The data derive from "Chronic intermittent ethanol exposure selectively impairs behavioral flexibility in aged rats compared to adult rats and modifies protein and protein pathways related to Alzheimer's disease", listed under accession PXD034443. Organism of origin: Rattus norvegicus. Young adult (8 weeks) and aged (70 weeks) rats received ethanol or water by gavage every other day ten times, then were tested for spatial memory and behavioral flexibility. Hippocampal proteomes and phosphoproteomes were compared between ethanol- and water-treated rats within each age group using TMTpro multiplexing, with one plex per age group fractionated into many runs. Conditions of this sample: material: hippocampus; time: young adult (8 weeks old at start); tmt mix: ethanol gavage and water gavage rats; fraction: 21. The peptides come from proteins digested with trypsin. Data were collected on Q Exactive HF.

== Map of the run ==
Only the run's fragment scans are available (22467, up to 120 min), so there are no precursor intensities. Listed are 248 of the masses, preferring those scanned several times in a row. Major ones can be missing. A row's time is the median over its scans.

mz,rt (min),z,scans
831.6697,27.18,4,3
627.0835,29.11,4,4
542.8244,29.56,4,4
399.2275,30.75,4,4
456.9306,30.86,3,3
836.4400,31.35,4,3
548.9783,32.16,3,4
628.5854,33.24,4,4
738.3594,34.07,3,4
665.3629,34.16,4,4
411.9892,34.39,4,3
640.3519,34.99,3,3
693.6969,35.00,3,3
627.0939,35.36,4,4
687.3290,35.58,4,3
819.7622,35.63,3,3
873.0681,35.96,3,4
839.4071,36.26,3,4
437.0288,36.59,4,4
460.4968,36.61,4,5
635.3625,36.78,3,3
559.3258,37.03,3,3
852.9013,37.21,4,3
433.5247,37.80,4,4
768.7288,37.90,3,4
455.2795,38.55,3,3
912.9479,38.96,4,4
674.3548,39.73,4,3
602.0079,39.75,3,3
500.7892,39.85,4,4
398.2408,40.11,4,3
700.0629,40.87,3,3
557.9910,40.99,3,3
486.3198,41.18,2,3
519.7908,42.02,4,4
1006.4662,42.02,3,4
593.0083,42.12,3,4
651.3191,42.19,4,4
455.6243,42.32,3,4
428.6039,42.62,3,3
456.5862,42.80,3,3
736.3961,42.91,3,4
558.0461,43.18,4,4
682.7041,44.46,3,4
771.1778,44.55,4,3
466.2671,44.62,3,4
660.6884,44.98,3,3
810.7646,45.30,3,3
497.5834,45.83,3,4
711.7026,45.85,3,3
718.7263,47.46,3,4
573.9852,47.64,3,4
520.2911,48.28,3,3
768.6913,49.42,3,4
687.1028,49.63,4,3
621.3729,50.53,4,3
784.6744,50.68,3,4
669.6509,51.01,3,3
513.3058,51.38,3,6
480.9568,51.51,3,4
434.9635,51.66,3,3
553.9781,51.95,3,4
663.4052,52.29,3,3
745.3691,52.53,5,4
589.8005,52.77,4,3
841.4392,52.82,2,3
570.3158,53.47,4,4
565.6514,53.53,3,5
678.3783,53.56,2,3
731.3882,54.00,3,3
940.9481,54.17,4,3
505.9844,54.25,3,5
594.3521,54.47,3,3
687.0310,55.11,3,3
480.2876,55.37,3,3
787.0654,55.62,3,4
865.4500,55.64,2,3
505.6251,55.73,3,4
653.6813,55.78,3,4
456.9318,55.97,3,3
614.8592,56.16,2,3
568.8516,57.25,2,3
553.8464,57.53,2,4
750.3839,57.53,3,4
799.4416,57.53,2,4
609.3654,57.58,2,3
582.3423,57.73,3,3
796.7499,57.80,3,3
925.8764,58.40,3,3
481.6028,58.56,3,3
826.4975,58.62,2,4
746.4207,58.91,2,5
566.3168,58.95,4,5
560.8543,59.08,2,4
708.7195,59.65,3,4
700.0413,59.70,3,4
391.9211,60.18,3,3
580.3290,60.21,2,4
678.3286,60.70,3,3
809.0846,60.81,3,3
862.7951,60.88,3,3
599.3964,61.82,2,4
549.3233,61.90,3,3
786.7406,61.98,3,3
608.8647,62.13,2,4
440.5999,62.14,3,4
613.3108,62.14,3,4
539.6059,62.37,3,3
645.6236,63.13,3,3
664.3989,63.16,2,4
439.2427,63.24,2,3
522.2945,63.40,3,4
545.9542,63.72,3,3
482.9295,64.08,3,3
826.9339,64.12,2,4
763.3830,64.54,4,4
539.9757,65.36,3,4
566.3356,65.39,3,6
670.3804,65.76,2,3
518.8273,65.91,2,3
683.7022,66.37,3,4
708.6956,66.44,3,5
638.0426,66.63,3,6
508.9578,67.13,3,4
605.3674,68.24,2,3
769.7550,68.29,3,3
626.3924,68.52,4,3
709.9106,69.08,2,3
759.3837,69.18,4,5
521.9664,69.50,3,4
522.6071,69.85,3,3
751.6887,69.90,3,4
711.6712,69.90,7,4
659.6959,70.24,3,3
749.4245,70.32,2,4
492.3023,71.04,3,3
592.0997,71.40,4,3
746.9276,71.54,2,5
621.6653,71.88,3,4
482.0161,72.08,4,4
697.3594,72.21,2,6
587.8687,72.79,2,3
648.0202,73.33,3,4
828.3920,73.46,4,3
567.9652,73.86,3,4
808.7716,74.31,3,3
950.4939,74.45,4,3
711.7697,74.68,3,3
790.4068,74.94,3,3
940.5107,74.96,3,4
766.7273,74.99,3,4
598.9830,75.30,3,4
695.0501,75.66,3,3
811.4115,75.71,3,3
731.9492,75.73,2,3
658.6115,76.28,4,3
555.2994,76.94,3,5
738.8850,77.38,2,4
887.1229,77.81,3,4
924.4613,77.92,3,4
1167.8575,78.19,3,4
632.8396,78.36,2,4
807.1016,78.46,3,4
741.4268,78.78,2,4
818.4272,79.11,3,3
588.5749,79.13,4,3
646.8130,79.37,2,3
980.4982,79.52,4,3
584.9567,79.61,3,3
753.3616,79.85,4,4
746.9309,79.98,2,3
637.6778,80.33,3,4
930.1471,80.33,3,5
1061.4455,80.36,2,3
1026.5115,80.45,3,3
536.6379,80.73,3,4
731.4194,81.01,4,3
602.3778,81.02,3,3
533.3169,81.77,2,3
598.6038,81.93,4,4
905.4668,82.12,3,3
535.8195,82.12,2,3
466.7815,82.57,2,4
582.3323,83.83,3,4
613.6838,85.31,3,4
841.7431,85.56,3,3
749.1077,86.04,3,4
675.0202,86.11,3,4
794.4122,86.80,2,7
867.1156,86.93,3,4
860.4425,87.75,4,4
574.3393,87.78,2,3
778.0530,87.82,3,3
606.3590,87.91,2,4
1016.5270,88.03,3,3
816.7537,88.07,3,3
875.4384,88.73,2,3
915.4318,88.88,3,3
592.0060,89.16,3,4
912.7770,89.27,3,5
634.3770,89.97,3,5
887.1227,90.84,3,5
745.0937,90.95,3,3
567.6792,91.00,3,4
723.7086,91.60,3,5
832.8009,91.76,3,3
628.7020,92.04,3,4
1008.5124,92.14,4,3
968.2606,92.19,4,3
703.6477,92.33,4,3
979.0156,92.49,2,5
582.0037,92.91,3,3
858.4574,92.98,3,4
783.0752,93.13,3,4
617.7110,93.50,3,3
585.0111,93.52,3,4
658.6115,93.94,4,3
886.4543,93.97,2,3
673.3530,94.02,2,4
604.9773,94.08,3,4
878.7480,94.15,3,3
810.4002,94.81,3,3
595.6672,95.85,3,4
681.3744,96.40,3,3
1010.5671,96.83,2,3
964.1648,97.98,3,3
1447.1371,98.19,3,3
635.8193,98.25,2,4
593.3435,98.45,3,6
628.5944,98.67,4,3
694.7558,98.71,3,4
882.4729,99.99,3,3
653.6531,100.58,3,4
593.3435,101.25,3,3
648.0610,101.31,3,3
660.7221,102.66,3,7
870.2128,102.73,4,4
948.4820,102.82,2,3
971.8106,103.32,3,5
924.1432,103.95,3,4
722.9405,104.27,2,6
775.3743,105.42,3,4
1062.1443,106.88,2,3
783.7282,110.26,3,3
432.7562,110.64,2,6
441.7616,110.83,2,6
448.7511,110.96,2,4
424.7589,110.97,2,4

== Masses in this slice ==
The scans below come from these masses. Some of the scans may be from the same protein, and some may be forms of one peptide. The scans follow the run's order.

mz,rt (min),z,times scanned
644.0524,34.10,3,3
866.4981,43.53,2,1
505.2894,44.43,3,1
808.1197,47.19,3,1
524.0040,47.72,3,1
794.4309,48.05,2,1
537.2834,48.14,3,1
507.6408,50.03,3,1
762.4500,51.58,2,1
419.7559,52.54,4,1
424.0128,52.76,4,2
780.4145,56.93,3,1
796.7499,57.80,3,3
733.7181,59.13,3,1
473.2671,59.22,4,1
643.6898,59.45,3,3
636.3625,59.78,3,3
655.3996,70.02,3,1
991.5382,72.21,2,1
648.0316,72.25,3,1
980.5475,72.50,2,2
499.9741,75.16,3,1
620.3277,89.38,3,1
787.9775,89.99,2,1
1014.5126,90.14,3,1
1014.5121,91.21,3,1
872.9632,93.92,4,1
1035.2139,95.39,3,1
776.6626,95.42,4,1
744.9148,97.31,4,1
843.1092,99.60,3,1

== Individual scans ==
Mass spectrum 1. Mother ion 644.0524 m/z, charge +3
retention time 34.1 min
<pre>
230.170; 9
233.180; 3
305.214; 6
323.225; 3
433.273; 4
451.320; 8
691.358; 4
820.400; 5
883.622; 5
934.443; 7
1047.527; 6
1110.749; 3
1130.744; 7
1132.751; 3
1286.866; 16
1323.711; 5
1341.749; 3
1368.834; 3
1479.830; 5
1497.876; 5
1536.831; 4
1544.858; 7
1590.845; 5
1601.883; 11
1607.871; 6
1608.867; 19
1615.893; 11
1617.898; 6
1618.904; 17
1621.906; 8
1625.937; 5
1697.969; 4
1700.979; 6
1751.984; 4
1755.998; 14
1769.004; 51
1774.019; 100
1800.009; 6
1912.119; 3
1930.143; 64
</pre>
Shortlist:
  (tmtpro)-QEEENIK(tmtpro)K(tmtpro): 0.90
Source protein: Neurobeachin (Nbea, A0A8I6AB61)
Annotation:
305.214  tag ion
433.273  b1
451.320  y1
691.358  b3
820.400  b4
883.622  y2
934.443  b5
1047.527  b6
1110.749  y4
1368.834  y6
1479.830  b7
1497.876  y7
1930.143  parent

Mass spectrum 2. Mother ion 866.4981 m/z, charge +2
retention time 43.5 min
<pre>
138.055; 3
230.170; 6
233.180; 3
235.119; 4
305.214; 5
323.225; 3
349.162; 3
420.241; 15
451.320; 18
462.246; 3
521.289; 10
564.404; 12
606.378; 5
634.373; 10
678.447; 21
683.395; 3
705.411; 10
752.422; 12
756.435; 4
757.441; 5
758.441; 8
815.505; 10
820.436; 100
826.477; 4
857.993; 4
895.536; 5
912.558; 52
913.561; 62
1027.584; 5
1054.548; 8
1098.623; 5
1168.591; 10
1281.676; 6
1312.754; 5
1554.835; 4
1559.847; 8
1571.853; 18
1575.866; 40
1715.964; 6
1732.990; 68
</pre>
Shortlist:
  (tmtpro)-DTIADPHNLK(tmtpro): 0.99
Source protein: Oxaloacetate tautomerase Fahd2a, mitochondrial (Fahd2a, B2RYW9)
Annotation:
235.119  int. PH
305.214  tag ion
349.162  int. PHN
420.241  b1
451.320  y1
462.246  int. PHNL
521.289  b2
564.404  y2
606.378  a3
634.373  b3
678.447  y3
705.411  b4
815.505  y4
820.436  b5
895.536  y5-NH3
912.558  y5
1027.584  y6
1054.548  b7
1098.623  y7
1168.591  b8
1281.676  b9
1312.754  y9

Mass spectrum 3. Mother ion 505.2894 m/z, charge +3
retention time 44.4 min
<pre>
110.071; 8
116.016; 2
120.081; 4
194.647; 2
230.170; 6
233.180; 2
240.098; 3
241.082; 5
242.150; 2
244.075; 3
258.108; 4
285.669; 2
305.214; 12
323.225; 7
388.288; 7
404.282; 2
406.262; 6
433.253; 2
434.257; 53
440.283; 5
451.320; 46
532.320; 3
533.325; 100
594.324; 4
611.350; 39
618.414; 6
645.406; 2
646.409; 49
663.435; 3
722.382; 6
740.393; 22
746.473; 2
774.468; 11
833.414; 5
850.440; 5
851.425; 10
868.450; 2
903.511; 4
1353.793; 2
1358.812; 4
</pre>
Shortlist:
  (tmtpro)-EVLQEC(cam)K(tmtpro): 0.99
Source protein: Protein Dr1 (Dr1, Q5XI68)
Annotation:
240.098  int. QE-H2O
242.150  int. LQ
258.108  int. QE
305.214  tag ion
406.262  a1
434.257  b1
451.320  y1
533.325  b2
594.324  y2-NH3
611.350  y2
618.414  a3
646.409  b3
722.382  y3-H2O
740.393  y3
746.473  a4
774.468  b4
850.440  y4-H2O
851.425  y4-NH3
868.450  y4
903.511  b5

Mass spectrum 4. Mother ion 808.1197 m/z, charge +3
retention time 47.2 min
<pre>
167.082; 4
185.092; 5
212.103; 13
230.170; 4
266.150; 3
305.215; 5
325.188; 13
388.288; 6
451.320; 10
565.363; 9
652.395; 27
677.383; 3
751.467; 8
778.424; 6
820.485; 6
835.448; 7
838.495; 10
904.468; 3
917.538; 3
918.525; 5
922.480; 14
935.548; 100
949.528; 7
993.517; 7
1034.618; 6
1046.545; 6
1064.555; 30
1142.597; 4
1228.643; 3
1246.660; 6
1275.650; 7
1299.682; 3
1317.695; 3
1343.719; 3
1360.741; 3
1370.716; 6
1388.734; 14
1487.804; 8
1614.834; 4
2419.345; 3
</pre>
Shortlist:
  AASGTK(tmtpro)EDPNLVPSVSNK(tmtpro): 0.99
Source protein: Cytochrome c oxidase subunit 5B, mitochondrial (Cox5b, P12075)
Annotation:
167.082  int. PS-H2O
185.092  int. PS
212.103  b3-H2O
305.215  tag ion
325.188  int. PNL
451.320  y1
565.363  y2
652.395  y3
677.383  int. K(tmtpro)ED
751.467  y4
778.424  int. TK(tmtpro)ED
820.485  b6
838.495  y5
917.538  y6-H2O
918.525  y6-NH3
935.548  y6
949.528  b7
1034.618  y7
1046.545  b8-H2O
1064.555  b8
1275.650  b10
1360.741  a11
1370.716  b11-H2O
1388.734  b11
1487.804  b12

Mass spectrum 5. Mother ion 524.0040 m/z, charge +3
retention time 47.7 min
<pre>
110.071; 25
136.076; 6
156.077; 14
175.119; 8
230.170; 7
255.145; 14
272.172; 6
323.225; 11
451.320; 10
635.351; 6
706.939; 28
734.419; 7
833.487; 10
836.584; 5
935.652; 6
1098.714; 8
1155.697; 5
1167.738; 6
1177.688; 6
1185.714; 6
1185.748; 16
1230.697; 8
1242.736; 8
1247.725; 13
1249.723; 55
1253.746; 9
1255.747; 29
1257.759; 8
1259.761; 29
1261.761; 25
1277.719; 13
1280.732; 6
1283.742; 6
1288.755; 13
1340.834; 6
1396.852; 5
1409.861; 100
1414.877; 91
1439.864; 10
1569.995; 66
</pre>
Shortlist:
  (tmtpro)-K(tmtpro)VVYSLPR: 0.90
Source protein: Neurobeachin (Nbea, A0A8I6AB61)
Annotation:
136.076  imm Y
175.119  y1
255.145  y2-NH3
272.172  y2
635.351  y5
734.419  y6
833.487  y7
836.584  b2
935.652  b3
1098.714  b4
1167.738  b5-H2O
1185.748  b5
1569.995  parent

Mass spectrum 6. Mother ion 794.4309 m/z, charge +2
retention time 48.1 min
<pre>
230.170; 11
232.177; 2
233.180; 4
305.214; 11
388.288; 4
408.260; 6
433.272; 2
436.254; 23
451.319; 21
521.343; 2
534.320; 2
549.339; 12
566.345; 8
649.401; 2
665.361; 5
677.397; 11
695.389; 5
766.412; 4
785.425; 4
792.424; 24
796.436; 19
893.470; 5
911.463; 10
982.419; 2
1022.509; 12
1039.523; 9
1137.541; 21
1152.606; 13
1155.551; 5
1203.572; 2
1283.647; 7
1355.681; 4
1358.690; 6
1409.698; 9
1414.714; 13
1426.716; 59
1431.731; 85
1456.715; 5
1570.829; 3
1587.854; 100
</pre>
Shortlist:
  (tmtpro)-MLQDTEDK(tmtpro): 0.99
Source protein: Actin-binding protein WASF1 (Wasf1, Q5BJU7)
Annotation:
305.214  tag ion
408.260  a1
436.254  b1
451.319  y1
521.343  a2
549.339  b2
566.345  y2
649.401  a3
677.397  b3
695.389  y3
785.425  parent-H2O++
792.424  b4
796.436  y4
893.470  b5
911.463  y5
1022.509  b6
1039.523  y6
1137.541  b7
1152.606  y7
1587.854  parent

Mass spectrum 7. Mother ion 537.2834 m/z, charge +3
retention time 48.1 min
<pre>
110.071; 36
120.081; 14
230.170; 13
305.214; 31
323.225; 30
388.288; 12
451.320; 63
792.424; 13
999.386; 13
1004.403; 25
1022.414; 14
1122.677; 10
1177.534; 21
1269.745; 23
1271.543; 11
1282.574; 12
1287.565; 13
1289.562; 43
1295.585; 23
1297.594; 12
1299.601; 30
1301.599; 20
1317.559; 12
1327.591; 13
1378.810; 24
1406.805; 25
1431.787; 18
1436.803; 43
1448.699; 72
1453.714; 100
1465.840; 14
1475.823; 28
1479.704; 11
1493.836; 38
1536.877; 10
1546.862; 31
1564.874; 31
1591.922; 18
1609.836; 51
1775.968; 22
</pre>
Shortlist:
  (tmtpro)-MLQDTEDK(tmtpro) plus a sodium ion in place of a proton (+21.982 Da), site not determined: 0.35
Source protein: Actin-binding protein WASF1 (Wasf1, Q5BJU7), if the peptide is right
Annotation:
305.214  tag ion
451.320  y1
792.424  b4
1609.836  parent

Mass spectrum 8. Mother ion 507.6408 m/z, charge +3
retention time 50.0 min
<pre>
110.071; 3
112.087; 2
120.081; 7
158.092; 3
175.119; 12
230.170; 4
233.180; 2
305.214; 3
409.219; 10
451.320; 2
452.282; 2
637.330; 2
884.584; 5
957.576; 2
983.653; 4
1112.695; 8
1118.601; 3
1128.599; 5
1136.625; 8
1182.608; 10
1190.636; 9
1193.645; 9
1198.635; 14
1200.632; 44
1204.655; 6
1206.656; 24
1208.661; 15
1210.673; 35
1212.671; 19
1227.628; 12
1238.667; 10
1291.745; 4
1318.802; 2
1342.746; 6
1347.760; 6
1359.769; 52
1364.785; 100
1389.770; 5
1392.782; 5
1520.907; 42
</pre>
Shortlist:
  (tmtpro)-FK(tmtpro)VESFR: 0.90
Source protein: Phosphatidylethanolamine-binding protein 1 (Pebp1, P31044)
Annotation:
112.087  imm R-NH3
120.081  imm F
158.092  y1-NH3
175.119  y1
305.214  tag ion
409.219  y3
452.282  b1
637.330  y5
884.584  b2
983.653  b3
1112.695  b4
1520.907  parent

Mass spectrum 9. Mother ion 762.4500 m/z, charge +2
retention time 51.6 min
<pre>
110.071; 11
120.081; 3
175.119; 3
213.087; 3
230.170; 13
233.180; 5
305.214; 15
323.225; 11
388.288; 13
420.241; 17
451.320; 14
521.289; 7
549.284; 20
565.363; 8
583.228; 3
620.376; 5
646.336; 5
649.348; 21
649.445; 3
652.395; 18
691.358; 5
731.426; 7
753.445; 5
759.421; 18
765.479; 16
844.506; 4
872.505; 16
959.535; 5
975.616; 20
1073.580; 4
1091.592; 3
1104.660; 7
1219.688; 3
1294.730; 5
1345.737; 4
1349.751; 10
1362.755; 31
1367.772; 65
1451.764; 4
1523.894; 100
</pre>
Shortlist:
  (tmtpro)-DEPILSNK(tmtpro): 0.99
Source protein: Phosphatidylethanolamine-binding protein 1 (Pebp1, P31044)
Annotation:
305.214  tag ion
420.241  b1
451.320  y1
521.289  a2
549.284  b2
565.363  y2
646.336  b3
652.395  y3
731.426  a4
753.445  parent-H2O++
759.421  b4
765.479  y4
844.506  a5
872.505  b5
959.535  b6
975.616  y6
1073.580  b7
1104.660  y7
1523.894  parent

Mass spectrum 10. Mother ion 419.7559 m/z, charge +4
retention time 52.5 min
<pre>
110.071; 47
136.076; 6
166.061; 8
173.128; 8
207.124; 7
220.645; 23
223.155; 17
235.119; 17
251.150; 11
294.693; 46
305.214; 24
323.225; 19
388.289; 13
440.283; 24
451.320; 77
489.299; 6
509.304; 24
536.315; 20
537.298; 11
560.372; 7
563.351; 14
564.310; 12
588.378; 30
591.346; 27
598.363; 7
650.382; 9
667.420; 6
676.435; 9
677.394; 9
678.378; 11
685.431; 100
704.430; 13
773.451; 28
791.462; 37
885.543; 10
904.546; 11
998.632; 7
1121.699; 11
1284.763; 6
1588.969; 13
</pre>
Shortlist:
  (tmtpro)-N(-nh3)YLLSLPHK(tmtpro): 0.70
Source protein: Mitogen-activated protein kinase 1 (Mapk1, P63086), if the peptide is right
Annotation:
110.071  imm H
136.076  imm Y
207.124  int. PH-CO
235.119  int. PH
294.693  y2++
305.214  tag ion
451.320  y1
537.298  a2
588.378  y2
650.382  a3
667.420  y3-H2O
678.378  b3
685.431  y3
773.451  b4-H2O
791.462  b4
885.543  y5
998.632  y6

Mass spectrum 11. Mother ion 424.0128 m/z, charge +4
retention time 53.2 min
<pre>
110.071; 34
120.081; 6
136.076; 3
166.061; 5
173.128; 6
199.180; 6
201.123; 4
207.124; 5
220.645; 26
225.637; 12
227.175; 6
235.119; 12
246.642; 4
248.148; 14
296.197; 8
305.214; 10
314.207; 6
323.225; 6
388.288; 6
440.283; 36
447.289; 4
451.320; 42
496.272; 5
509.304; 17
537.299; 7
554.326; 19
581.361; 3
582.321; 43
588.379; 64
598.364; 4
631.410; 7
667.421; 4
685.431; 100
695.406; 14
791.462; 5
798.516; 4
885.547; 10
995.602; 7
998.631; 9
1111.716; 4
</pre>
Shortlist:
  (tmtpro)-NYLLSLPHK(tmtpro): 0.99
Source protein: Mitogen-activated protein kinase 1 (Mapk1, P63086)
Annotation:
110.071  imm H
136.076  imm Y
173.128  int. LS-CO
199.180  int. LL-CO
201.123  int. LS
207.124  int. PH-CO
227.175  int. LL
235.119  int. PH
296.197  int. LLS-H2O
305.214  tag ion
314.207  int. LLS
451.320  y1
554.326  a2
582.321  b2
588.379  y2
667.421  y3-H2O
685.431  y3
695.406  b3
791.462  b4-NH3
798.516  y4
885.547  y5
998.631  y6
1111.716  y7

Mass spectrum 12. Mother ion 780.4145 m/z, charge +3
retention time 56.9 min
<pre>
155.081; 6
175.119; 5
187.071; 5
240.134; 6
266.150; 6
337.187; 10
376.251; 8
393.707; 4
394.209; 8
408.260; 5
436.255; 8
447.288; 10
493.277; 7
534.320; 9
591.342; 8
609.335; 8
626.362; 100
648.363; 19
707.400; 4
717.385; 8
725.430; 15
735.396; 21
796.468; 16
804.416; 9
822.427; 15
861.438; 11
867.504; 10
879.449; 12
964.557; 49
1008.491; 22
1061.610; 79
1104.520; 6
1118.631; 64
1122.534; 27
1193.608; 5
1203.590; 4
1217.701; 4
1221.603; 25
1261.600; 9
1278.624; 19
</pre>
Shortlist:
  (tmtpro)-AASGGSSGENVGPPAAVPGPLSR: 0.99
Source protein: Isoform 2 of Serine/threonine-protein kinase TAO2 (Taok2, Q9JLS3-2) (or a close relative)
Annotation:
155.081  int. GP
175.119  y1
187.071  int. GE
240.134  int. PAA
266.150  int. PPA
337.187  int. PPAA
376.251  b1
436.255  int. PPAAV
447.288  b2
493.277  int. PAAVPG
534.320  b3
591.342  b4
609.335  y6-NH3
626.362  y6
648.363  b5
707.400  a6
717.385  b6-H2O
725.430  y7
735.396  b6
796.468  y8
804.416  b7-H2O
822.427  b7
861.438  b8-H2O
867.504  y9
879.449  b8
964.557  y10
1008.491  b9
1061.610  y11
1104.520  b10-H2O
1118.631  y12
1122.534  b10
1193.608  a11
1203.590  b11-H2O
1217.701  y13
1221.603  b11
1261.600  b12-NH3
1278.624  b12

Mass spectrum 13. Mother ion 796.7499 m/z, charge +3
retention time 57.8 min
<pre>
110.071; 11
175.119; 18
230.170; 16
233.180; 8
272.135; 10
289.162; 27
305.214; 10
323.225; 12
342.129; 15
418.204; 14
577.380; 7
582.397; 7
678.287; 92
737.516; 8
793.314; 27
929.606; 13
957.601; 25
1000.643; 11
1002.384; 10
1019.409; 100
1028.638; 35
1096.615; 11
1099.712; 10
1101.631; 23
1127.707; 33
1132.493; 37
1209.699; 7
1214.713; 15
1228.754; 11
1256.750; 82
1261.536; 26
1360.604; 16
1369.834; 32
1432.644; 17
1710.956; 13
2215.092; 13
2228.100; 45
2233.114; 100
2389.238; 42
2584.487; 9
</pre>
Shortlist:
  (tmtpro)-K(tmtpro)GYAVELPEDMEENR: 0.99
Source protein: Tudor and KH domain-containing protein (Tdrkh, A6K2Q7)
Annotation:
175.119  y1
272.135  y2-NH3
289.162  y2
305.214  tag ion
342.129  int. PED
418.204  y3
678.287  y5
737.516  b1
793.314  y6
929.606  a3
957.601  b3
1000.643  a4
1002.384  y8-NH3
1019.409  y8
1028.638  b4
1099.712  a5
1127.707  b5
1132.493  y9
1228.754  a6
1256.750  b6
1261.536  y10
1360.604  y11
1369.834  b7
1710.956  b10

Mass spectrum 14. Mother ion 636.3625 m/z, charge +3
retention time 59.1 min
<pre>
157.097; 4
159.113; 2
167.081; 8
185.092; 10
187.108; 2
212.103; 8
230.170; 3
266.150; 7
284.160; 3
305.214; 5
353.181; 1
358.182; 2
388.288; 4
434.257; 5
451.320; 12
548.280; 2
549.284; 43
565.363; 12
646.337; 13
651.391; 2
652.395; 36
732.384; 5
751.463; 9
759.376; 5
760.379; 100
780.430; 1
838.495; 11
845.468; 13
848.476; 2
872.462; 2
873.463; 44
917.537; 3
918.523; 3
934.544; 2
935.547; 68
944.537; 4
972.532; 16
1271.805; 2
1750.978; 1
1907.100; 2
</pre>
Compared with scan 4, the neutral mass is about 515.27 Da lighter. Recurring here: that scan's y1, y2, y3, y4, y5 and y6. Shifted by that mass: that scan's b7 to 434.257 (b1 here), b8 to 549.284 (b2 here), b10 to 760.379 (b4 here), b11 to 873.463 (b5 here), b12 to 972.532 (b6 here).
Shortlist:
  (tmtpro)-EDPNLVPSVSNK(tmtpro): 0.99
Source protein: Cytochrome c oxidase subunit 5B, mitochondrial (Cox5b, P12075)
Annotation:
157.097  int. PS-CO
159.113  int. SV-CO
167.081  int. PS-H2O
185.092  int. PS
187.108  int. SV
212.103  int. PN
266.150  int. VPS-H2O
284.160  int. VPS
305.214  tag ion
434.257  b1
451.320  y1
549.284  b2
565.363  y2
646.337  b3
652.395  y3
732.384  a4
751.463  y4
760.379  b4
838.495  y5
845.468  a5
873.463  b5
917.537  y6-H2O
918.523  y6-NH3
935.547  y6
944.537  a6
972.532  b6

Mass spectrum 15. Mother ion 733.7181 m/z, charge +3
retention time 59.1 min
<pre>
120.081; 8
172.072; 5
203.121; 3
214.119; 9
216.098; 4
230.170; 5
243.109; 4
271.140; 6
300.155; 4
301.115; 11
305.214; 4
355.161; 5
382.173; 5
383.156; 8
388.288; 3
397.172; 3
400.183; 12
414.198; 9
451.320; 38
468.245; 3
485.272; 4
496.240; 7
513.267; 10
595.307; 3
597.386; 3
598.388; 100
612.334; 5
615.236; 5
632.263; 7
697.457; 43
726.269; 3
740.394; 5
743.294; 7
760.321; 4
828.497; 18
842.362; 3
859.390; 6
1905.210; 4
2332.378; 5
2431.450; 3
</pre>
Shortlist:
  VNGEIVQSSNTNQMVFK(tmtpro): 0.99
Source protein: Oxaloacetate tautomerase Fahd2a, mitochondrial (Fahd2a, B2RYW9)
Annotation:
120.081  imm F
172.072  int. NG
214.119  b2
216.098  int. QS
243.109  int. NQ
271.140  b3
300.155  int. GEI
301.115  int. NGE
305.214  tag ion
382.173  b4-H2O
383.156  b4-NH3
400.183  b4
414.198  int. NGEI
451.320  y1
485.272  a5
496.240  b5-NH3
513.267  b5
595.307  b6-NH3
598.388  y2
612.334  b6
697.457  y3
740.394  b7
828.497  y4

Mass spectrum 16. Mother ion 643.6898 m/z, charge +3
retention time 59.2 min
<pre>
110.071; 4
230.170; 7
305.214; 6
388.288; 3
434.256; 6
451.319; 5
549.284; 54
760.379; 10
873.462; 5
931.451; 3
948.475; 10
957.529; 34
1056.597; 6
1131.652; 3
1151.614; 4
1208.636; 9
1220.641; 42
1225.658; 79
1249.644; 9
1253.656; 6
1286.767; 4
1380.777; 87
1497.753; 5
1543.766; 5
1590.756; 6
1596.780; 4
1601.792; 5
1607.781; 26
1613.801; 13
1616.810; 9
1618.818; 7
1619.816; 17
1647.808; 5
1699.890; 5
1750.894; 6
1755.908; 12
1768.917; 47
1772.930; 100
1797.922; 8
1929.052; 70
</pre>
Shortlist: no confident match

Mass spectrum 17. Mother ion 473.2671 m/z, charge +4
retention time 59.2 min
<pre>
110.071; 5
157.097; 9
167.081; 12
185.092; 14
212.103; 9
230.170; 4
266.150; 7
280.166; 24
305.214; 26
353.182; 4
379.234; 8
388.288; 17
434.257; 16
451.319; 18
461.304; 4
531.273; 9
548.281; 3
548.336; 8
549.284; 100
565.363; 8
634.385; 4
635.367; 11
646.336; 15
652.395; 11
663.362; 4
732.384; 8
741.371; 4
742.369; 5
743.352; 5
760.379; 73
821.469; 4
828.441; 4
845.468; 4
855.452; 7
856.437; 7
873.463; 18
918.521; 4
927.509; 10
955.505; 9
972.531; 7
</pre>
Shortlist: no reliable match

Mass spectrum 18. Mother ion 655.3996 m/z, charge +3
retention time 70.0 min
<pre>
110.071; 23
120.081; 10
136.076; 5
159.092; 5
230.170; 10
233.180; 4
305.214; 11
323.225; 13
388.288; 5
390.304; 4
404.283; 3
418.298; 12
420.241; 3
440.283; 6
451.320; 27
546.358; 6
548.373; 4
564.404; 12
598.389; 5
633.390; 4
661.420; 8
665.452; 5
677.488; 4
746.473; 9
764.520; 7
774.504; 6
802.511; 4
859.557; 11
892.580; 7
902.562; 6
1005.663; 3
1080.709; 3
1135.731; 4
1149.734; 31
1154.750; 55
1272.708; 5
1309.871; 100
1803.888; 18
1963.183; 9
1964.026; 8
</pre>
Shortlist:
  (tmtpro)-VGTVLQLM(ox)HTLK(tmtpro): 0.99
Source protein: Neurobeachin (Nbea, A0A8I6AB61)
Annotation:
110.071  imm H
305.214  tag ion
404.283  b1
451.320  y1
564.404  y2
661.420  b4
665.452  y3
774.504  b5
802.511  y4
902.562  b6

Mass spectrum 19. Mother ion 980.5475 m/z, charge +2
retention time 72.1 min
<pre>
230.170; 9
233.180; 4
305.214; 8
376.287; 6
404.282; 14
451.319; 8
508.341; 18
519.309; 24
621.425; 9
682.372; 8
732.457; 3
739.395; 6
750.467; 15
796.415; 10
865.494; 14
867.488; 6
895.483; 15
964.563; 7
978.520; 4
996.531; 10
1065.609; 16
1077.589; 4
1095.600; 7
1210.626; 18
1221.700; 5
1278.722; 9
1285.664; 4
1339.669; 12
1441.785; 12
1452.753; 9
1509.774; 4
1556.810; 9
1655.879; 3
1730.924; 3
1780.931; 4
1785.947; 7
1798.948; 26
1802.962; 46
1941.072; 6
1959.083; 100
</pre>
Shortlist:
  (tmtpro)-VDYGGVTVDELGK(tmtpro): 0.99
Source protein: Phosphatidylethanolamine-binding protein 1 (Pebp1, P31044)
Annotation:
305.214  tag ion
376.287  a1
404.282  b1
451.319  y1
508.341  y2
519.309  b2
621.425  y3
682.372  b3
732.457  y4-H2O
739.395  b4
750.467  y4
796.415  b5
865.494  y5
867.488  a6
895.483  b6
964.563  y6
978.520  b7-H2O
996.531  b7
1065.609  y7
1077.589  b8-H2O
1095.600  b8
1210.626  b9
1221.700  y9
1278.722  y10
1339.669  b10
1441.785  y11
1452.753  b11
1509.774  b12
1556.810  y12

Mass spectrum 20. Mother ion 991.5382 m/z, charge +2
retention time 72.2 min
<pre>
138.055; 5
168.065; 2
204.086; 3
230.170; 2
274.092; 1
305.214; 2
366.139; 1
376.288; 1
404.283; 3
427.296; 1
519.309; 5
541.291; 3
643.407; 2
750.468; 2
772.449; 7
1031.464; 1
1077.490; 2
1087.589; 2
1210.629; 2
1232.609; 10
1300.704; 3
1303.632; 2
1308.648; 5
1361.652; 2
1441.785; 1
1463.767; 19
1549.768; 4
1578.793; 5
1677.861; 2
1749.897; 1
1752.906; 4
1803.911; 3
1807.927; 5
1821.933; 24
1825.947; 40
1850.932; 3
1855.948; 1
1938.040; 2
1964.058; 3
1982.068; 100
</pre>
Compared with scan 19, the neutral mass is about 21.98 Da heavier. Recurring here: that scan's b1, b2 and y4. Shifted by that mass: that scan's b9 to 1232.609, b10 to 1361.652, y7 to 1087.589, y10 to 1300.704, y11 to 1463.767.
Shortlist:
  (tmtpro)-VDYGGVTVDELGK(tmtpro) with a sodium ion in place of a proton (+21.982 Da); the site is not settled: 0.90
Source protein: Phosphatidylethanolamine-binding protein 1 (Pebp1, P31044)
Annotation:
305.214  tag ion
376.288  a1
404.283  b1
519.309  b2
750.468  y4
1087.589  y7
1232.609  b9
1300.704  y10
1361.652  b10
1463.767  y11
1578.793  y12
1982.068  parent

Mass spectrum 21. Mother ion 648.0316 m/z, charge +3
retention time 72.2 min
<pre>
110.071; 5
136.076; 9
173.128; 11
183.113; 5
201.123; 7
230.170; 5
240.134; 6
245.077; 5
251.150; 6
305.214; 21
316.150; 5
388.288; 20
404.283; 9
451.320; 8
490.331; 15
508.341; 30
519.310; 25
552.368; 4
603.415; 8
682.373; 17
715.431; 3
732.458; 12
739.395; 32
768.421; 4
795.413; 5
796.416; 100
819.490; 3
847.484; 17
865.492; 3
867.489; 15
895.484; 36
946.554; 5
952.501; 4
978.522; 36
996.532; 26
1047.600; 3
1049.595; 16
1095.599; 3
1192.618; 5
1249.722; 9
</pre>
Shortlist:
  (tmtpro)-VDYGGVTVDE(-h2o)LGK(tmtpro): 0.45
  (tmtpro)-VDYGGVTVD(-h2o)ELGK(tmtpro): 0.20
Source protein: Phosphatidylethanolamine-binding protein 1 (Pebp1, P31044), if the peptide is right
Annotation for the leading candidate:
136.076  imm Y
173.128  int. VT-CO
183.113  int. VT-H2O
201.123  int. VT
305.214  tag ion
316.150  int. TVD
404.283  b1
451.320  y1
490.331  y2-H2O
508.341  y2
519.310  b2
603.415  y3-H2O
682.373  b3
715.431  y4-NH3
732.458  y4
739.395  b4
768.421  a5
796.416  b5
847.484  y5
867.489  a6
895.484  b6
946.554  y6
978.522  b7-H2O
996.532  b7
1047.600  y7
1095.599  b8
1192.618  b9-H2O

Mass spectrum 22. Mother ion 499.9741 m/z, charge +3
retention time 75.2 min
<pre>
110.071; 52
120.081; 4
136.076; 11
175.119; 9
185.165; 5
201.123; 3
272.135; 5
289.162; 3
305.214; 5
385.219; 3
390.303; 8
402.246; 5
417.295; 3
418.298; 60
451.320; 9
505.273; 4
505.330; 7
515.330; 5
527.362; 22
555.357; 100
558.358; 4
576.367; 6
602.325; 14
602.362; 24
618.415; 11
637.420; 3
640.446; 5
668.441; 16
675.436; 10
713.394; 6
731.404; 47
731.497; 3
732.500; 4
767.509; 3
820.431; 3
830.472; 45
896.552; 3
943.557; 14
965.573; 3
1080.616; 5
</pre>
Shortlist:
  (tmtpro)-LHLVESLLNR: 0.99
Source protein: Ecm29 proteasome adaptor and scaffold (Ecpas, A0A8I6A123)
Annotation:
110.071  imm H
175.119  y1
201.123  int. SL
272.135  y2-NH3
289.162  y2
305.214  tag ion
385.219  y3-NH3
390.303  a1
402.246  y3
418.298  b1
515.330  y4
527.362  a2
555.357  b2
602.362  y5
640.446  a3
668.441  b3
713.394  y6-H2O
731.404  y6
767.509  b4
830.472  y7
896.552  b5
943.557  y8
965.573  b6-H2O
1080.616  y9

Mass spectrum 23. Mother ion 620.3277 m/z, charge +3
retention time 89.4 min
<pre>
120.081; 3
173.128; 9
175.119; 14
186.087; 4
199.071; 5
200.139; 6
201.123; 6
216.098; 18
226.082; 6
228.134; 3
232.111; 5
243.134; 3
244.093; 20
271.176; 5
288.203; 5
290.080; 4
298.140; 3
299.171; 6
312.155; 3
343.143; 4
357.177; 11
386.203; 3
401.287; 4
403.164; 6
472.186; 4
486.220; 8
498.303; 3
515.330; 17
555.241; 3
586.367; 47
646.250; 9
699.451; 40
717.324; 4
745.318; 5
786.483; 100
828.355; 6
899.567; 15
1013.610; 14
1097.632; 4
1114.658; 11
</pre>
Shortlist:
  NELEC(cam)VTNISLANIIR: 0.99
Source protein: Actin-binding protein WASF1 (Wasf1, Q5BJU7)
Annotation:
173.128  int. VT-CO
175.119  y1
186.087  int. AN
200.139  int. NI-CO
201.123  int. VT
216.098  a2
226.082  b2-H2O
228.134  int. NI
243.134  int. EL
244.093  b2
271.176  y2-NH3
288.203  y2
290.080  int. EC(cam)
299.171  int. LAN
357.177  b3
386.203  int. SLAN
401.287  y3
403.164  int. LEC(cam)
486.220  b4
498.303  y4-NH3
515.330  y4
586.367  y5
646.250  b5
699.451  y6
717.324  a6
745.318  b6
786.483  y7
828.355  b7-H2O
899.567  y8
1013.610  y9
1097.632  y10-NH3
1114.658  y10

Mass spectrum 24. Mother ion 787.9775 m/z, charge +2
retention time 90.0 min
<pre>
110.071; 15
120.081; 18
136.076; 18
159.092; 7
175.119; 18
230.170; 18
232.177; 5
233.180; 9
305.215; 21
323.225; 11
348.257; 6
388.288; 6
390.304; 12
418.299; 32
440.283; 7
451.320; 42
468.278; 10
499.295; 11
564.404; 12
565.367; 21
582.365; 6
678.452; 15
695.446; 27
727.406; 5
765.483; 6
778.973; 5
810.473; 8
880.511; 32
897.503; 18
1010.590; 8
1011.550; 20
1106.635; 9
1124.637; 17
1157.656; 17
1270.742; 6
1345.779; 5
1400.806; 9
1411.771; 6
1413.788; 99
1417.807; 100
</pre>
Shortlist:
  (tmtpro)-LFLSDMIK(tmtpro): 0.99
Source protein: Neurobeachin (Nbea, A0A8I6AB61)
Annotation:
120.081  imm F
305.215  tag ion
390.304  a1
418.299  b1
451.320  y1
564.404  y2
565.367  b2
678.452  b3
695.446  y3
765.483  b4
778.973  parent-H2O++
810.473  y4
880.511  b5
897.503  y5
1010.590  y6
1011.550  b6
1124.637  b7
1157.656  y7

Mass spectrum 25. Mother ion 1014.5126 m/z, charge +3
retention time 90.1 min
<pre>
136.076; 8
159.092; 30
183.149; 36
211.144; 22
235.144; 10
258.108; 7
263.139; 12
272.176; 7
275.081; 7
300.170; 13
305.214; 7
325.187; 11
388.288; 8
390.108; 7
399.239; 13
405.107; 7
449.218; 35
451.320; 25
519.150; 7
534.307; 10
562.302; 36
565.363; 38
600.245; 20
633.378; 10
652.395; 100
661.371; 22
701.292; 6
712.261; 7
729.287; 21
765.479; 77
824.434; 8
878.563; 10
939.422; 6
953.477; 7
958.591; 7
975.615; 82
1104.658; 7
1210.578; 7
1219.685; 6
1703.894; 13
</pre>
Relative to scan 9, the neutral mass is about 1517.63 Da heavier. Recurring here: scan 9's y1, y2, y3, y4, y6 and y7.
Shortlist:
  YVWLVYEQEQPLNC(cam)DEPILSNK(tmtpro): 0.99
Source protein: Phosphatidylethanolamine-binding protein 1 (Pebp1, P31044)
Annotation:
136.076  imm Y
159.092  imm W
183.149  int. PL-CO
211.144  int. PL
235.144  a2
258.108  int. EQ
263.139  b2
272.176  int. WL-CO
275.081  int. NC(cam)
300.170  int. WL
305.214  tag ion
325.187  int. PLN
390.108  int. NC(cam)D
399.239  int. VWL
405.107  int. C(cam)DE
449.218  b3
451.320  y1
519.150  int. NC(cam)DE
534.307  a4
562.302  b4
565.363  y2
600.245  int. PLNC(cam)D
633.378  a5
652.395  y3
661.371  b5
729.287  int. PLNC(cam)DE
765.479  y4
824.434  b6
878.563  y5
953.477  b7
958.591  y6-NH3
975.615  y6
1104.658  y7
1210.578  b9
1219.685  y8
1703.894  y12

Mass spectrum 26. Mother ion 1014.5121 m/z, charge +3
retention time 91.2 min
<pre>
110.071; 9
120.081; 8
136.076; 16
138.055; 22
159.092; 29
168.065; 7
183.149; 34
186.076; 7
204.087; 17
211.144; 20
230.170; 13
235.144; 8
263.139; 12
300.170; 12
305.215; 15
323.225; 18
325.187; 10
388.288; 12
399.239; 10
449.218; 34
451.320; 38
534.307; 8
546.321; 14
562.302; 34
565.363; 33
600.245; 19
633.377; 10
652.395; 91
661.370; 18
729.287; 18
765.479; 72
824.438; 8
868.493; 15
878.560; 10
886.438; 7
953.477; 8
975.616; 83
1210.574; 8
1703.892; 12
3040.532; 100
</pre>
The same precursor as scan 25. The peaks in common include that scan's b9, y1, y2, y3, y4, y5, y6 and y12.
Shortlist:
  YVWLVYEQEQPLNC(cam)DEPILSNK(tmtpro): 0.99
Source protein: Phosphatidylethanolamine-binding protein 1 (Pebp1, P31044)
Annotation:
136.076  imm Y
159.092  imm W
183.149  int. PL-CO
211.144  int. PL
235.144  a2
263.139  b2
300.170  int. WL
305.215  tag ion
325.187  int. PLN
399.239  int. VWL
449.218  b3
451.320  y1
534.307  a4
562.302  b4
565.363  y2
600.245  int. PLNC(cam)D
633.377  a5
652.395  y3
661.370  b5
729.287  int. PLNC(cam)DE
765.479  y4
824.438  b6
878.560  y5
953.477  b7
975.616  y6
1210.574  b9
1703.892  y12

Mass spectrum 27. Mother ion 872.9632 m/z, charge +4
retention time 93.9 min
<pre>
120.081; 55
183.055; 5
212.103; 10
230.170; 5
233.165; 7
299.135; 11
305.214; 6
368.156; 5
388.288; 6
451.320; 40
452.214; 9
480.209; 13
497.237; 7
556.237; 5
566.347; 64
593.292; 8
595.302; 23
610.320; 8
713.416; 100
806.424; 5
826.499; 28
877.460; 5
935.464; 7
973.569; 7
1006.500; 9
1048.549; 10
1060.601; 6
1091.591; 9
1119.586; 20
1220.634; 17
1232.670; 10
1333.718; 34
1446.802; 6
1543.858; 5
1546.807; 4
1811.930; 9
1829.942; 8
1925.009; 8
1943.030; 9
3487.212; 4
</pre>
Shortlist:
  DNGPLITLADEK(tmtpro)EELPNSSTSFLFDK(tmtpro): 0.90
Source protein: Neurobeachin (Nbea, A0A8I6AB61)
Annotation:
120.081  imm F
212.103  int. PN
299.135  int. PNS
305.214  tag ion
451.320  y1
480.209  b5-NH3
497.237  b5
566.347  y2
593.292  b6-NH3
610.320  b6
713.416  y3
806.424  int. DEK(tmtpro)E
826.499  y4
973.569  y5
1060.601  y6
1546.807  y11
1811.930  b14-H2O
1829.942  b14
1925.009  b15-H2O
1943.030  b15

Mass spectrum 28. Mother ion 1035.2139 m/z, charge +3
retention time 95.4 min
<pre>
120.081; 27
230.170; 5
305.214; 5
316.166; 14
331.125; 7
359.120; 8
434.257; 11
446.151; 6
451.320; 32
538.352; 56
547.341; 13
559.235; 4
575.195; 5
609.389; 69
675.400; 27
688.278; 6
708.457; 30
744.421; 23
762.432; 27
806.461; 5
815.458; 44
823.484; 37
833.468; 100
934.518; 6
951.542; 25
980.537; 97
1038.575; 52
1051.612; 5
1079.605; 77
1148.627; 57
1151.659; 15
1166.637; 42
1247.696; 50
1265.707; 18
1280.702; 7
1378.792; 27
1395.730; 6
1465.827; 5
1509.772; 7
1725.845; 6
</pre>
Shortlist:
  (tmtpro)-EIQSAFVSVLSENDELSQDVASK(tmtpro): 0.99
Source protein: Ecm29 proteasome adaptor and scaffold (Ecpas, A0A8I6A123)
Annotation:
120.081  imm F
305.214  tag ion
331.125  int. SEN
359.120  int. END
434.257  b1
446.151  int. SEND
451.320  y1
538.352  y2
547.341  b2
609.389  y3
675.400  b3
708.457  y4
744.421  b4-H2O
762.432  b4
806.461  y5-NH3
815.458  b5-H2O
823.484  y5
833.468  b5
934.518  y6-NH3
951.542  y6
980.537  b6
1038.575  y7
1051.612  a7
1079.605  b7
1148.627  b8-H2O
1151.659  y8
1166.637  b8
1247.696  b9-H2O
1265.707  b9
1280.702  y9
1378.792  b10
1395.730  y10
1465.827  b11
1509.772  y11
1725.845  y13

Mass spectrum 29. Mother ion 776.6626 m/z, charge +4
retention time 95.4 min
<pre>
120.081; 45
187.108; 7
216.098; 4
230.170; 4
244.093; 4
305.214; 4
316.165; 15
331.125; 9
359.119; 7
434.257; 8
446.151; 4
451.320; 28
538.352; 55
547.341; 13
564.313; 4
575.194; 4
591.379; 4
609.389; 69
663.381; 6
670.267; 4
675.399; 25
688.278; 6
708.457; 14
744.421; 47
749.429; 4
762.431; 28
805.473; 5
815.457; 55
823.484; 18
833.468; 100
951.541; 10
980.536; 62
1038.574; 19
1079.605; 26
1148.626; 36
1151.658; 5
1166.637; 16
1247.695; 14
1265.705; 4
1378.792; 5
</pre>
The same neutral mass as scan 28, in a different charge state and at about the same time. The peaks in common include scan 28's y1, y2, y3, y4, y5, y6, y7 and y8.
Shortlist:
  (tmtpro)-EIQSAFVSVLSENDELSQDVASK(tmtpro): 0.99
Source protein: Ecm29 proteasome adaptor and scaffold (Ecpas, A0A8I6A123)
Annotation:
120.081  imm F
187.108  int. VS
216.098  int. QS
244.093  int. EN
305.214  tag ion
331.125  int. SEN
359.119  int. END
434.257  b1
446.151  int. SEND
451.320  y1
538.352  y2
547.341  b2
591.379  y3-H2O
609.389  y3
675.399  b3
708.457  y4
744.421  b4-H2O
762.431  b4
805.473  y5-H2O
815.457  b5-H2O
823.484  y5
833.468  b5
951.541  y6
980.536  b6
1038.574  y7
1079.605  b7
1148.626  b8-H2O
1151.658  y8
1166.637  b8
1247.695  b9-H2O
1265.705  b9
1378.792  b10

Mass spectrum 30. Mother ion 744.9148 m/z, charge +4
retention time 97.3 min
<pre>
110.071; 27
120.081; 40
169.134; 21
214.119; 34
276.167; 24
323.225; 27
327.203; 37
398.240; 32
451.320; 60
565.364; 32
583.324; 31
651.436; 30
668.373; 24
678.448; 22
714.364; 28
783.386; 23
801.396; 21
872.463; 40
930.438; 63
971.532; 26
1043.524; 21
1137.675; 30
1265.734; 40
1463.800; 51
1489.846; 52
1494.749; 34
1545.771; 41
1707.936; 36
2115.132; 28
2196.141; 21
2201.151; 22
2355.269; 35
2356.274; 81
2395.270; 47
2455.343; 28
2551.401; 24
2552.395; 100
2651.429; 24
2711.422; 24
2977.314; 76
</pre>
Shortlist:
  (tmtpro)-K(tmtpro)GDEVQC(triox)EIEELGVIINK(tmtpro): 0.40
Source protein: Oxaloacetate tautomerase Fahd2a, mitochondrial (Fahd2a, B2RYW9), if the peptide is right
Annotation:
451.320  y1
565.364  y2
678.448  y3
1137.675  b5
1265.734  b6
1545.771  b8
2395.270  b16-NH3

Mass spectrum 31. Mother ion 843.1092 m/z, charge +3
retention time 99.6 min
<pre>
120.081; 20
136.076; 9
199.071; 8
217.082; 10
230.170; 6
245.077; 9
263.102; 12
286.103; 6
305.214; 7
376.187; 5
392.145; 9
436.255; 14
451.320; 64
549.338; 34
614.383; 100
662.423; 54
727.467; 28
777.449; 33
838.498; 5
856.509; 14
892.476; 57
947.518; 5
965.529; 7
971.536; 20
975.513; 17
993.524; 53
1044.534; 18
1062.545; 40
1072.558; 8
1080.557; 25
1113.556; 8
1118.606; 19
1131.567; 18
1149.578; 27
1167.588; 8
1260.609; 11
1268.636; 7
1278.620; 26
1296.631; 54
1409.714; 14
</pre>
Shortlist:
  (tmtpro)-MLIDDTSSEIFDELYK(tmtpro): 0.99
Source protein: TNF alpha induced protein 8 like 3 (Tnfaip8l3, F1LX20)
Annotation:
120.081  imm F
136.076  imm Y
199.071  int. DT-H2O
217.082  int. DT
245.077  int. DE
263.102  int. FD
305.214  tag ion
376.187  int. IFD
392.145  int. FDE
436.255  b1
451.320  y1
549.338  b2
614.383  y2
662.423  b3
727.467  y3
777.449  b4
838.498  y4-H2O
856.509  y4
892.476  b5
965.529  a6
971.536  y5
975.513  b6-H2O
993.524  b6
1062.545  b7-H2O
1080.557  b7
1118.606  y6
1149.578  b8-H2O
1167.588  b8
1268.636  a9
1278.620  b9-H2O
1296.631  b9
1409.714  b10

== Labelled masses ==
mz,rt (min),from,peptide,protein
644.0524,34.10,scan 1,(tmtpro)-QEEENIK(tmtpro)K(tmtpro),Nbea
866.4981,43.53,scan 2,(tmtpro)-DTIADPHNLK(tmtpro),Fahd2a
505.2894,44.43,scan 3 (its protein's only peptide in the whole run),(tmtpro)-EVLQEC(cam)K(tmtpro),Dr1 (rests on one peptide)
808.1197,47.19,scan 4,AASGTK(tmtpro)EDPNLVPSVSNK(tmtpro),Cox5b
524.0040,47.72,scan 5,(tmtpro)-K(tmtpro)VVYSLPR,Nbea
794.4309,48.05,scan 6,(tmtpro)-MLQDTEDK(tmtpro),Wasf1
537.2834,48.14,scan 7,"(tmtpro)-MLQDTEDK(tmtpro), carrying a sodium ion in place of a proton (+21.982 Da) at an undetermined site (only a guess)","Wasf1, if the peptide is right"
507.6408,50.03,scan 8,(tmtpro)-FK(tmtpro)VESFR,Pebp1
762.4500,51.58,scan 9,(tmtpro)-DEPILSNK(tmtpro),Pebp1
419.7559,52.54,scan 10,(tmtpro)-N(-nh3)YLLSLPHK(tmtpro) (uncertain),"Mapk1, if the peptide is right"
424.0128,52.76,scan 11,(tmtpro)-NYLLSLPHK(tmtpro),Mapk1
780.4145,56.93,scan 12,(tmtpro)-AASGGSSGENVGPPAAVPGPLSR,Taok2 (or a close relative)
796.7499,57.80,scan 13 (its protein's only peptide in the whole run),(tmtpro)-K(tmtpro)GYAVELPEDMEENR,Tdrkh (rests on one peptide)
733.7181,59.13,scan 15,VNGEIVQSSNTNQMVFK(tmtpro),Fahd2a
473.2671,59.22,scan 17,unlabelled,-
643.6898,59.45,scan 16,unlabelled,-
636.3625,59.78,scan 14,(tmtpro)-EDPNLVPSVSNK(tmtpro),Cox5b
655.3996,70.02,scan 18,(tmtpro)-VGTVLQLM(ox)HTLK(tmtpro),Nbea
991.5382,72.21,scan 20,(tmtpro)-VDYGGVTVDELGK(tmtpro) with a sodium ion in place of a proton (+21.982 Da); the site is not settled,Pebp1
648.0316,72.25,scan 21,(tmtpro)-VDYGGVTVDE(-h2o)LGK(tmtpro) (only a guess),"Pebp1, if the peptide is right"
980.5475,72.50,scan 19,(tmtpro)-VDYGGVTVDELGK(tmtpro),Pebp1
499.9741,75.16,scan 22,(tmtpro)-LHLVESLLNR,Ecpas
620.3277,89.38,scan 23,NELEC(cam)VTNISLANIIR,Wasf1
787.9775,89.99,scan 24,(tmtpro)-LFLSDMIK(tmtpro),Nbea
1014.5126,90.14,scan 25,YVWLVYEQEQPLNC(cam)DEPILSNK(tmtpro),Pebp1
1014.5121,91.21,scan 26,YVWLVYEQEQPLNC(cam)DEPILSNK(tmtpro),Pebp1
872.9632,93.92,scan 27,DNGPLITLADEK(tmtpro)EELPNSSTSFLFDK(tmtpro),Nbea
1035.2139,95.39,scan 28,(tmtpro)-EIQSAFVSVLSENDELSQDVASK(tmtpro),Ecpas
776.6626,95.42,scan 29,(tmtpro)-EIQSAFVSVLSENDELSQDVASK(tmtpro),Ecpas
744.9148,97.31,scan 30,(tmtpro)-K(tmtpro)GDEVQC(triox)EIEELGVIINK(tmtpro) (only a guess),"Fahd2a, if the peptide is right"
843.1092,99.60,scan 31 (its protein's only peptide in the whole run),(tmtpro)-MLIDDTSSEIFDELYK(tmtpro),Tnfaip8l3 (rests on one peptide)

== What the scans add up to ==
- Scans 1, 5, 18, 24 and 27: 5 peptides of Neurobeachin (Nbea, A0A8I6AB61). These scans cover residues 629-640, 859-866, 960-967, 1117-1142 and 2241-2248 of its 2938 residues.
- Scans 2 and 15: 2 peptides of Oxaloacetate tautomerase Fahd2a, mitochondrial (Fahd2a, B2RYW9). These scans cover residues 224-233 and 238-254 of its 313 residues. Scan 30 may belong here too.
- Scans 4 and 14: 2 peptides of Cytochrome c oxidase subunit 5B, mitochondrial (Cox5b, P12075). These scans cover residues 69-86 of its 129 residues.
- Scans 6 and 23: 2 peptides of Actin-binding protein WASF1 (Wasf1, Q5BJU7). These scans cover residues 24-39 and 165-172 of its 559 residues. Scan 7 may belong here too.
- Scans 8, 9, 19, 20, 25 and 26: 4 peptides of Phosphatidylethanolamine-binding protein 1 (Pebp1, P31044). These scans cover residues 27-39, 120-141 and 149-155 of its 187 residues. Scan 21 may belong here too.
- Scans 22, 28 and 29: 2 peptides of Ecm29 proteasome adaptor and scaffold (Ecpas, A0A8I6A123). These scans cover residues 877-886 and 1024-1046 of its 1884 residues.